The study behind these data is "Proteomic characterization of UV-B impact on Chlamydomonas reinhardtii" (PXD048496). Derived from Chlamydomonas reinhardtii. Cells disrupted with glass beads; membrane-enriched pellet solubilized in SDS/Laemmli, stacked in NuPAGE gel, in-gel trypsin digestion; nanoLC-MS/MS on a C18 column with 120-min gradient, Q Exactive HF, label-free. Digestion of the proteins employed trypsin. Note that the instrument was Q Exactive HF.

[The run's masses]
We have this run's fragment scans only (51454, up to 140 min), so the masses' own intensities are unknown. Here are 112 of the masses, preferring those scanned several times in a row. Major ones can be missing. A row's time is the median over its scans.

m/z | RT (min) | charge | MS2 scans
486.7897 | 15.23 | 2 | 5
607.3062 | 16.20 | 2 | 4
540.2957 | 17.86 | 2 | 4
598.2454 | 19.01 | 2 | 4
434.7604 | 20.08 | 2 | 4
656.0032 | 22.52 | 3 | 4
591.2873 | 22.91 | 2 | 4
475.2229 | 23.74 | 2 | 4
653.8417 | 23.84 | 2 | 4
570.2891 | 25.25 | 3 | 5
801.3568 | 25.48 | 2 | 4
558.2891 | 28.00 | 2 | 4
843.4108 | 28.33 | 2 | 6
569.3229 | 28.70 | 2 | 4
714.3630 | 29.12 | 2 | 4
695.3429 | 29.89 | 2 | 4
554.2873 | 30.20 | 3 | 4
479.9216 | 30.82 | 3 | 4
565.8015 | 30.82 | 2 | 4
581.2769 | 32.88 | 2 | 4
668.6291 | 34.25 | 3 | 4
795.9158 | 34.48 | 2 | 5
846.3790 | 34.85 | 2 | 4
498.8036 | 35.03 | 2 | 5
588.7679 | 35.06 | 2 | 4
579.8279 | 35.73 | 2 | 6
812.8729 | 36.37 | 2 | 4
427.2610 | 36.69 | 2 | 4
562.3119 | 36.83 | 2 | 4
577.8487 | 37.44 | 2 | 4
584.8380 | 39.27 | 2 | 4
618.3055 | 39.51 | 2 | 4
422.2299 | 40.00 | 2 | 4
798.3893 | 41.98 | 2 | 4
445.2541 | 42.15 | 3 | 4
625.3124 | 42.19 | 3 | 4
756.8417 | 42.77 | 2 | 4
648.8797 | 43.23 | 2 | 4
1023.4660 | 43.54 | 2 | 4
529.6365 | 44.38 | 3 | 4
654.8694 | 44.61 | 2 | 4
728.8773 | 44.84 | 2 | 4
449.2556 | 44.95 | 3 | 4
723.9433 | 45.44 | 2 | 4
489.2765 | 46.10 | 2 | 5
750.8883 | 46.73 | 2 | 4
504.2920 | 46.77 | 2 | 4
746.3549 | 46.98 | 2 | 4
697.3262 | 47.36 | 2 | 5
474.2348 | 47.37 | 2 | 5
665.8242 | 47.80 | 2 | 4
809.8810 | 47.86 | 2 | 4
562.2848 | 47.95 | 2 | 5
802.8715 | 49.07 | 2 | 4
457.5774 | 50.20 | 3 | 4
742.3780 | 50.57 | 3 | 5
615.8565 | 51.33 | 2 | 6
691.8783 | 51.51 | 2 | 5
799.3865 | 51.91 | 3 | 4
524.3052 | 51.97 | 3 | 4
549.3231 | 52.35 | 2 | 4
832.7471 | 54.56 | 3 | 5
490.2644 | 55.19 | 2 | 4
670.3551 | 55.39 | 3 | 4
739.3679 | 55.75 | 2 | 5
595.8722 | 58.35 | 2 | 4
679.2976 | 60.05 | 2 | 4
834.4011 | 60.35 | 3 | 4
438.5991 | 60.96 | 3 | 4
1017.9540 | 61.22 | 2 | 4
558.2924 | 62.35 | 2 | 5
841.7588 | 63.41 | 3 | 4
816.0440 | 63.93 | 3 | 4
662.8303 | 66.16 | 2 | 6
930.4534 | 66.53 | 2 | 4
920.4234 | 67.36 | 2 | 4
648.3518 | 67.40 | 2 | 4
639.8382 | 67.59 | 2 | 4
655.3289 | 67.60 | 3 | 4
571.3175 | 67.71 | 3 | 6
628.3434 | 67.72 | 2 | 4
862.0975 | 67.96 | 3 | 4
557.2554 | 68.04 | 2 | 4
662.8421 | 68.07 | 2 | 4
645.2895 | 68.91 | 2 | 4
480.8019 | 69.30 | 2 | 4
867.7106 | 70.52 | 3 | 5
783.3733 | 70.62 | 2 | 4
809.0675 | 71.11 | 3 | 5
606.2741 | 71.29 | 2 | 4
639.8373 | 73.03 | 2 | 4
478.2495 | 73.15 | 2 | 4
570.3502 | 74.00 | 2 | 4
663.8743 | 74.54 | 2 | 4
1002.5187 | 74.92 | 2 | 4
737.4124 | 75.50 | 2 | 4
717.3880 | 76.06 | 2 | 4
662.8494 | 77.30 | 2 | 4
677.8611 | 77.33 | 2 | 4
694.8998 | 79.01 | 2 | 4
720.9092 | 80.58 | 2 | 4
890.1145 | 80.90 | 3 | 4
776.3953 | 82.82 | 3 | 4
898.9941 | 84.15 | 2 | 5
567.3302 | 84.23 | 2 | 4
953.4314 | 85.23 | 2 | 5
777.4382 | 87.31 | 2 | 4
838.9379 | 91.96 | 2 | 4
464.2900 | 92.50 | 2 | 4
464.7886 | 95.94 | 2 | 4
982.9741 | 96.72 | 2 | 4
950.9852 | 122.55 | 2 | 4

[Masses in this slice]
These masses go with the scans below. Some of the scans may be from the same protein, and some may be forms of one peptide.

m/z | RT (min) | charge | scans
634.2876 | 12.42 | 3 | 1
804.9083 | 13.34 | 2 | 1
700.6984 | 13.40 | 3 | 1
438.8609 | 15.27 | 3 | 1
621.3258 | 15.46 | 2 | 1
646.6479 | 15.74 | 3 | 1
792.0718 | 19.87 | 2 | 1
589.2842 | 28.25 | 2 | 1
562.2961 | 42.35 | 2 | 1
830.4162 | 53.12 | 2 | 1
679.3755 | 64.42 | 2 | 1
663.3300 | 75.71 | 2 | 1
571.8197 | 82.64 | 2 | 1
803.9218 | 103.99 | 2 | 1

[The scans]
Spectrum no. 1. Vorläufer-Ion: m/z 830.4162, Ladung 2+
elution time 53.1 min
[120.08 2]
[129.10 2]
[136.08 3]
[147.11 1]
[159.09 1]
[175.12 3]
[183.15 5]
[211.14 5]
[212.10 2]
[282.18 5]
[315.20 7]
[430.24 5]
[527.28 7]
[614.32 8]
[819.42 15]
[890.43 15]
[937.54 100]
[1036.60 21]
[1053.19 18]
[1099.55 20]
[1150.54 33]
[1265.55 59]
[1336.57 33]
Fragment ions: y1 = 175.12 | y4 = 430.24 | y7 = 819.42 | y10 = 1150.54 | y11 = 1265.55 | b2 = 211.14 | a2 = 183.15 | int PLA = 282.18 | immonium F = 120.08
Possible peptides:
- LPLADSEDEFLASPR: strong, 90%
Source protein: S1 motif domain-containing protein (CHLRE_09g403182v5, A0A2K3DF59)

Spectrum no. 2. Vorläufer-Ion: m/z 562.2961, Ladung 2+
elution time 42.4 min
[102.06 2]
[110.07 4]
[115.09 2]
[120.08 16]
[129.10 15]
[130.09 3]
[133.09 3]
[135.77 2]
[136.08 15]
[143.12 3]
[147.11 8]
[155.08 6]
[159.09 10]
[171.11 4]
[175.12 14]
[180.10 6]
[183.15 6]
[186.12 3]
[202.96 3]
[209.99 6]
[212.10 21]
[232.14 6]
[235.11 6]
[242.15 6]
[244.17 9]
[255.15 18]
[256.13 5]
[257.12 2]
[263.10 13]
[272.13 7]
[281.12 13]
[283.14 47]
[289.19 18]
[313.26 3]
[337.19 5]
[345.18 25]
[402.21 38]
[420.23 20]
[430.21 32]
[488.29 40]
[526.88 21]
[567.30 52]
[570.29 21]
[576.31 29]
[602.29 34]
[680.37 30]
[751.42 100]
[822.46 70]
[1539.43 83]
Fragment ions: y1 = 147.11 | y3 = 420.23 | y4 = 567.30 | y5 = 680.37 | y6 = 751.42 | y7 = 822.46 | y1-H2O = 129.10 | y1-NH3 = 130.09 | b2-H2O = 155.08 | int AEA = 272.13 | immonium E = 102.06 | immonium F = 120.08
Possible peptides:
- TAEAALFC(cam)IK: very strong, 99%
Source protein: Importin N-terminal domain-containing protein (CHLRE_02g097250v5, A0A2K3E212)

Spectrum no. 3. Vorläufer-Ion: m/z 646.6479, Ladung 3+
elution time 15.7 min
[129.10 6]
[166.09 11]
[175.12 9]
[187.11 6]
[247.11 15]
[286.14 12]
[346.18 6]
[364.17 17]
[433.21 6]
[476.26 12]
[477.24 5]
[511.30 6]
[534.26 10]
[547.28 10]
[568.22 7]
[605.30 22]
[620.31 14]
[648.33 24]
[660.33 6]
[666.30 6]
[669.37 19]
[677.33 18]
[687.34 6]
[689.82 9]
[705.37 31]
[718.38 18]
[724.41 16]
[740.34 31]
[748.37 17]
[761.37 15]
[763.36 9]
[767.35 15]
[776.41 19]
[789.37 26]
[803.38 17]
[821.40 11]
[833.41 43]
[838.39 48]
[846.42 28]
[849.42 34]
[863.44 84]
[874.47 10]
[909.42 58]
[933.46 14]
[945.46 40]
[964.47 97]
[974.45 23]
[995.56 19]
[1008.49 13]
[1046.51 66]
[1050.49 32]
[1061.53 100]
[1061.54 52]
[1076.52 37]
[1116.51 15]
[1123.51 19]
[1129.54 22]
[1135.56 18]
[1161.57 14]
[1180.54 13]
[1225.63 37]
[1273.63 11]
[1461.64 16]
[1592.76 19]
Fragment ions: y3 = 364.17 | y4 = 477.24 | y6 = 677.33 | y7 = 748.37 | y8 = 849.42 | y13++ = 689.82 | y14++ = 740.34 | y15 = 1592.76 | b2 = 247.11 | b3 = 346.18 | y1-H2O = 129.10 | y2-NH3 = 187.11 | y14-H2O = 1461.64
Possible peptides:
- VM(ox)VITGDNKDTAEAIC(cam)GK: very strong, 99%
Source protein: P-type Ca(2+) transporter (CHLRE_05g242350v5, A0A2K3DSH1)

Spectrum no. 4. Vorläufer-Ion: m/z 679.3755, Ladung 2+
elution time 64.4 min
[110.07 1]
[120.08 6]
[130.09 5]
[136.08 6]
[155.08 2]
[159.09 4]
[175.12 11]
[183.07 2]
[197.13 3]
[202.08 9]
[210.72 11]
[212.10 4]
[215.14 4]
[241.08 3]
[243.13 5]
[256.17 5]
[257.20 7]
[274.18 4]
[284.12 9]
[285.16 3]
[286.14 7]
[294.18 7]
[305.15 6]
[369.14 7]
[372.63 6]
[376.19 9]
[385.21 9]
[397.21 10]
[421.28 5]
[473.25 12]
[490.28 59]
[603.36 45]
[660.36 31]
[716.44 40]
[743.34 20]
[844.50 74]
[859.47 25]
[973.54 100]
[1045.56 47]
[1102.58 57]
Fragment ions: y1 = 175.12 | y4 = 490.28 | y5 = 603.36 | y6 = 716.44 | y7 = 844.50 | y8 = 973.54 | y9 = 1102.58 | b3 = 256.17 | b4 = 385.21 | y4-NH3 = 473.25 | int LE-CO = 215.14 | int LE = 243.13 | immonium F = 120.08
Possible peptides:
- AALEEQLLPAFR: very strong, 99%
Source protein: S1 motif domain-containing protein (CHLRE_09g403182v5, A0A2K3DF59)

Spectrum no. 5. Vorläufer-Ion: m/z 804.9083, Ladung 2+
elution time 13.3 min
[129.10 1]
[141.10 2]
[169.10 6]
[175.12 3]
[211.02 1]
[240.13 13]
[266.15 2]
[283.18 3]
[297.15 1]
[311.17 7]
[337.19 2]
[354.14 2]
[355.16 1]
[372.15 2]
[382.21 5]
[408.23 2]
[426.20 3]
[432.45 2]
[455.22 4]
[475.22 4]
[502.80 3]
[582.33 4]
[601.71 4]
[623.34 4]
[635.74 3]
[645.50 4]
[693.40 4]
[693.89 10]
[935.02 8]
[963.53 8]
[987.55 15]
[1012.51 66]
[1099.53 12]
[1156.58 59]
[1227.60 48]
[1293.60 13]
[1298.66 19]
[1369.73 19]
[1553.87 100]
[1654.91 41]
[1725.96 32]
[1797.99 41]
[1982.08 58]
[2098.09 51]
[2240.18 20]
Fragment ions: y1 = 175.12 | y5 = 475.22 | y11 = 1012.51 | y12 = 1099.53 | y13 = 1156.58 | y14 = 1227.60 | y15 = 1298.66 | b3 = 240.13 | b4 = 311.17 | b5 = 382.21 | a4 = 283.18
Possible peptides:
- AAPAAAGSPAAQAVGGADR: strong, 90%
Source protein: Phospholipid:diacylglycerol transferase (PDAT1, H6V961)

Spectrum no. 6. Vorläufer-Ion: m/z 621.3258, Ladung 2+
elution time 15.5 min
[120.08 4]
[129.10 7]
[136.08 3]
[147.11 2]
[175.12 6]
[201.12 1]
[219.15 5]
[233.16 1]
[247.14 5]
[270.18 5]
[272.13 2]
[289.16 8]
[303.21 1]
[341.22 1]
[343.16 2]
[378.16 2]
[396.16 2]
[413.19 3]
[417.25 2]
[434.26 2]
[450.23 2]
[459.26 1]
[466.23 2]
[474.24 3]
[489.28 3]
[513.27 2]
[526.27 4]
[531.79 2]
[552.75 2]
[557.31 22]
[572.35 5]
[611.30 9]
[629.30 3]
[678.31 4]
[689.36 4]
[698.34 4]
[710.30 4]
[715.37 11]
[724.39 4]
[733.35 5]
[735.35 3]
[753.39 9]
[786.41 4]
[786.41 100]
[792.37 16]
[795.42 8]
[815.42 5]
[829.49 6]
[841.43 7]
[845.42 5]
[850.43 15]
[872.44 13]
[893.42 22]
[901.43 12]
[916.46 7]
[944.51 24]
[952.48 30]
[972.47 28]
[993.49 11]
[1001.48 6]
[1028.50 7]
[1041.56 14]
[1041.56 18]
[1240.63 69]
Fragment ions: y1 = 175.12 | y5 = 489.28 | y7 = 689.36 | y8 = 786.41 | y9 = 901.43 | y10 = 972.47 | b3 = 270.18 | b4 = 341.22 | int GVAD = 343.16
Possible peptides:
- LGVADPAETAAAR: very strong, 99%
Source protein: P-type Ca(2+) transporter (CHLRE_05g242350v5, A0A2K3DSH1)
Looks chimeric with: VFVTGADDSTVK (2+, m/z 619.82): y1 = 147.11 | b2 = 247.14 | y4 = 434.26 | y7 = 735.35 | y8 = 792.37 | y9 = 893.42

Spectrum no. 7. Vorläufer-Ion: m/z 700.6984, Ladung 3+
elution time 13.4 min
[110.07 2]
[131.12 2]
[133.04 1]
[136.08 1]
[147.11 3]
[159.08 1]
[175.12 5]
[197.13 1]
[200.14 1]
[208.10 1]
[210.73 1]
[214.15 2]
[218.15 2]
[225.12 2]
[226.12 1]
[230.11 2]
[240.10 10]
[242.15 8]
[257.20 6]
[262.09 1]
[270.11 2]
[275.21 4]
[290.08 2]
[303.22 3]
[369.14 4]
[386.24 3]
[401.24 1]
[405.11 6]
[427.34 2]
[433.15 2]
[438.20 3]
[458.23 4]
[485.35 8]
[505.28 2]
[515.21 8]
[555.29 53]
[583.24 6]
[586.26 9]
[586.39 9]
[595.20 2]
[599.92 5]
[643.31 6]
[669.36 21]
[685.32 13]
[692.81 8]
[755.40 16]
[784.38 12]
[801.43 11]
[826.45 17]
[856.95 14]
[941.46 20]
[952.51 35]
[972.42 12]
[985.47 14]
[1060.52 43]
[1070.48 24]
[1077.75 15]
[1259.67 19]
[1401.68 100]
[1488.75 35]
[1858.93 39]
Fragment ions: y1 = 147.11 | y2 = 275.21 | y4 = 485.35 | y5 = 586.39 | y9 = 1060.52 | y14 = 1488.75 | y15++ = 801.43 | y17 = 1858.93 | b2 = 242.15 | y2-H2O = 257.20 | y16-NH3++ = 856.95 | y18-NH3++ = 985.47 | b2-NH3 = 225.12 | a2 = 214.15 | int SAA = 230.11
Possible peptides:
- IQEQISAAAKEDDDTPLKK: very strong, 99%
Source protein: P-type Ca(2+) transporter (CHLRE_05g242350v5, A0A2K3DSH1)

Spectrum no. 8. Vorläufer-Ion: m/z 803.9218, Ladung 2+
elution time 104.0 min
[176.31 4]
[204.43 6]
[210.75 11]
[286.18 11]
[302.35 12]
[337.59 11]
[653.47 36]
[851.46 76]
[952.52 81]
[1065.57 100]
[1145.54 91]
Fragment ions: y6 = 851.46 | y7 = 952.52 | y8 = 1065.57
Possible peptides:
- ANDQLITPWVFFR: strong, 90%
Source protein: P-type Ca(2+) transporter (CHLRE_05g242350v5, A0A2K3DSH1)

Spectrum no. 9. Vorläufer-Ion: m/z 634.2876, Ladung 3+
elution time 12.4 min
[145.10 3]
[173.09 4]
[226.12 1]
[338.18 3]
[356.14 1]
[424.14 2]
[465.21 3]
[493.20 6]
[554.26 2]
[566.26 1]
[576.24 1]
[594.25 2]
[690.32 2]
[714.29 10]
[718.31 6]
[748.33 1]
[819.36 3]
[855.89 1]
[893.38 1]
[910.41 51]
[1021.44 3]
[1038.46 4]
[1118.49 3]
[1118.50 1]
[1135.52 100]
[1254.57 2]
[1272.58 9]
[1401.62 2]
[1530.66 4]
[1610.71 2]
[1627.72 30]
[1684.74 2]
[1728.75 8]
Fragment ions: y2 = 338.18 | y4 = 554.26 | y5 = 714.29 | y7 = 910.41 | y8 = 1038.46 | y9 = 1135.52 | y10 = 1272.58 | y11 = 1401.62 | y12 = 1530.66 | y13 = 1627.72 | y14 = 1728.75 | b2 = 173.09 | y7-NH3 = 893.38 | y8-NH3 = 1021.44 | y9-NH3 = 1118.50 | y10-H2O = 1254.57 | b7-H2O = 748.33 | a2 = 145.10 | int PQ = 226.12 | int PEE = 356.14 | int PEEH = 493.20 | int PEEHPQ = 718.31
Possible peptides:
- TATPEEHPQPVC(cam)SEYR: very strong, 99%
Source protein: P-type Ca(2+) transporter (CHLRE_05g242350v5, A0A2K3DSH1)

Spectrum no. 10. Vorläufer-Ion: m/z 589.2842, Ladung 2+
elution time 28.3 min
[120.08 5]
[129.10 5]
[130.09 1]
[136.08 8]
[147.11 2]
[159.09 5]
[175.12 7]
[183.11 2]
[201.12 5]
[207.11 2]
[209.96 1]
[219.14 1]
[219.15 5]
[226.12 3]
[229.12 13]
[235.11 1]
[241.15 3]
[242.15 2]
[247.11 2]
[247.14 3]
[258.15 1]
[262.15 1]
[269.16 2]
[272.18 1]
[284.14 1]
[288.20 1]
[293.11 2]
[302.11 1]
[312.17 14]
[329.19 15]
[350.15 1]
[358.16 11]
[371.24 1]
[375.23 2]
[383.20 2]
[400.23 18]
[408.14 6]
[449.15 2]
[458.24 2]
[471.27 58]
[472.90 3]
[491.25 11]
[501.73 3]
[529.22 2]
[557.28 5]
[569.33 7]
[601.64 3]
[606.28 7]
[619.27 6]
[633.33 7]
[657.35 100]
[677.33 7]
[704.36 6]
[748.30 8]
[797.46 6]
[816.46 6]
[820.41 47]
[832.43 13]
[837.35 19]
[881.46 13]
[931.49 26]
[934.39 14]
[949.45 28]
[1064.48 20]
Fragment ions: y1 = 175.12 | y3 = 329.19 | y4 = 400.23 | y5 = 471.27 | y6 = 657.35 | y7 = 820.41 | y8 = 949.45 | y9 = 1064.48 | b2 = 229.12 | b3 = 358.16 | y3-NH3 = 312.17 | y4-NH3 = 383.20 | a2 = 201.12 | int APG = 226.12 | int EY = 293.11 | int YW = 350.15 | int DEY = 408.14 | immonium Y = 136.08 | immonium W = 159.09
Possible peptides:
- LDEYWAAPGR: very strong, 99%
Source protein: Uncharacterized protein (CHLRE_03g164700v5, A0A2K3DWN5)

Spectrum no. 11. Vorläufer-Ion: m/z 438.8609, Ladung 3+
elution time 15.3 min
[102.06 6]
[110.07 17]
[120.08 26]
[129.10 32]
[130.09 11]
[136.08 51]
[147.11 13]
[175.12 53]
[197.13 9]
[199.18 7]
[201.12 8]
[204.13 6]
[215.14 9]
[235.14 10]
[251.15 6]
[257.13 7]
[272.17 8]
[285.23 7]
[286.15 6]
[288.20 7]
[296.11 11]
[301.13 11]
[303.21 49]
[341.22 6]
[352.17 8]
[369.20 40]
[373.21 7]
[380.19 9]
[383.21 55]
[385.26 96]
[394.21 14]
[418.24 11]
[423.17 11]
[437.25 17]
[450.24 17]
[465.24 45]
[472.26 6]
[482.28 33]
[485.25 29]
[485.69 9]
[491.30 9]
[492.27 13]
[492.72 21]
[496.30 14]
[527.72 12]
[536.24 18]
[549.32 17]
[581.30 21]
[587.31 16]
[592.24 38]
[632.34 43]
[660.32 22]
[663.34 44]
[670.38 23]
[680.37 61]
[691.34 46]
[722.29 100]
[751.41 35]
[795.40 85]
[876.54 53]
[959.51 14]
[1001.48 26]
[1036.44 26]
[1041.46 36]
Fragment ions: no ion series assigned
Possible peptides: no peptide assigned

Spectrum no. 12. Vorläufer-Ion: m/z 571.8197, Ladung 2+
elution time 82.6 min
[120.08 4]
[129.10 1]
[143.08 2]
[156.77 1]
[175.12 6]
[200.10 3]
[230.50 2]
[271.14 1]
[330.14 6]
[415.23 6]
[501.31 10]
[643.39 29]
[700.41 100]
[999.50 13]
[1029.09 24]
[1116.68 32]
Fragment ions: y1 = 175.12 | y5 = 501.31 | y7 = 643.39 | y8 = 700.41 | b3 = 330.14 | int AA = 143.08 | int GAA = 200.10 | immonium F = 120.08
Possible peptides:
- (pyro)-QAFLGAAAAALR: strong, 90%
Source protein: Importin N-terminal domain-containing protein (CHLRE_02g097250v5, A0A2K3E212)

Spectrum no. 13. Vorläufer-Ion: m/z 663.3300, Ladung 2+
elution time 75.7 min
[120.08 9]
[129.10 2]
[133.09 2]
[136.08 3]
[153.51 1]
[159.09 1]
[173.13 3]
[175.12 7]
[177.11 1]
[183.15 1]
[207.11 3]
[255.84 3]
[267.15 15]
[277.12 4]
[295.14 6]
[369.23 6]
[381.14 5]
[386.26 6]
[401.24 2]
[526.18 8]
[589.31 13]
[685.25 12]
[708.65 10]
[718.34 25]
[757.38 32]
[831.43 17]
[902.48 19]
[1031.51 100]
Fragment ions: y1 = 175.12 | y4 = 589.31 | y5 = 718.34 | y6 = 831.43 | y7 = 902.48 | y8 = 1031.51 | b2 = 295.14 | a2 = 267.15 | int FE = 277.12 | immonium F = 120.08 | immonium W = 159.09
Possible peptides:
- FFEAIEWVER: very strong, 99%
Source protein: Uncharacterized protein (CHLRE_03g164700v5, A0A2K3DWN5)

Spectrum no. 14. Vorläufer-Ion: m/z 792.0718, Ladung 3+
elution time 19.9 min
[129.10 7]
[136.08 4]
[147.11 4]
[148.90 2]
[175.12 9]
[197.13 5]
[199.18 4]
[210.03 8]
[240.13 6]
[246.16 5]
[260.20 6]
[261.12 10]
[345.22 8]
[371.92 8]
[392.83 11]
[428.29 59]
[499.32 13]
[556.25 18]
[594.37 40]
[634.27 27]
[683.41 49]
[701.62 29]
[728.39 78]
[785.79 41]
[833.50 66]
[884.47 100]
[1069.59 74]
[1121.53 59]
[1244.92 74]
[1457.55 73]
Fragment ions: y1 = 147.11 | y2 = 260.20 | y4 = 428.29 | y5 = 499.32 | y7 = 728.39 | y9 = 884.47 | b10 = 1069.59 | y1-H2O = 129.10 | b5-H2O = 594.37 | a2 = 199.18 | int APA = 240.13
Possible peptides:
- LLKEQGEVTAM(ox)TGDGVNDAPALK with an M+1 precursor: strong, 90%
Source protein: P-type Ca(2+) transporter (CHLRE_05g242350v5, A0A2K3DSH1)

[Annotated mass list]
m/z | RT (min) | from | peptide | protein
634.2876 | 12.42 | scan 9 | TATPEEHPQPVC(cam)SEYR | P-type Ca(2+) transporter (A0A2K3DSH1)
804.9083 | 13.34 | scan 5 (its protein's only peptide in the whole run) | AAPAAAGSPAAQAVGGADR | PDAT1 (rests on one peptide)
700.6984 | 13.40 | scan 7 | IQEQISAAAKEDDDTPLKK | P-type Ca(2+) transporter (A0A2K3DSH1)
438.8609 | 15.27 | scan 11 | unknown | -
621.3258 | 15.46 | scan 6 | LGVADPAETAAAR | P-type Ca(2+) transporter (A0A2K3DSH1)
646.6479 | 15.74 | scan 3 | VM(ox)VITGDNKDTAEAIC(cam)GK | P-type Ca(2+) transporter (A0A2K3DSH1)
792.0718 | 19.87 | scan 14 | LLKEQGEVTAM(ox)TGDGVNDAPALK with an M+1 precursor | P-type Ca(2+) transporter (A0A2K3DSH1)
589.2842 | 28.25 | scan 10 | LDEYWAAPGR | Uncharacterized protein (A0A2K3DWN5)
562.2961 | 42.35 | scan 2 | TAEAALFC(cam)IK | Importin N-terminal domain-containing protein (A0A2K3E212)
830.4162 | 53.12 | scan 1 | LPLADSEDEFLASPR | S1 motif domain-containing protein (A0A2K3DF59)
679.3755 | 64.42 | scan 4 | AALEEQLLPAFR | S1 motif domain-containing protein (A0A2K3DF59)
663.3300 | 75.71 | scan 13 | FFEAIEWVER | Uncharacterized protein (A0A2K3DWN5)
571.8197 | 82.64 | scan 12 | (pyro)-QAFLGAAAAALR | Importin N-terminal domain-containing protein (A0A2K3E212)
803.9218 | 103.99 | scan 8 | ANDQLITPWVFFR | P-type Ca(2+) transporter (A0A2K3DSH1)

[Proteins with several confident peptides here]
- Scans 1 and 4: 2 peptides of S1 motif domain-containing protein (CHLRE_09g403182v5, A0A2K3DF59). These scans cover residues 862-873 and 907-921 of its 1794 residues.
- Scans 2 and 12: 2 peptides of Importin N-terminal domain-containing protein (CHLRE_02g097250v5, A0A2K3E212). These scans cover residues 554-563 and 1068-1079 of its 1151 residues.
- Scans 3, 6, 7, 8, 9 and 14: 6 peptides of P-type Ca(2+) transporter (CHLRE_05g242350v5, A0A2K3DSH1). These scans cover residues 240-258, 461-473, 477-492, 645-662, 716-738 and 851-863 of its 1064 residues.
- Scans 10 and 13: 2 peptides of Uncharacterized protein (CHLRE_03g164700v5, A0A2K3DWN5). These scans cover residues 195-204 and 306-315 of its 329 residues.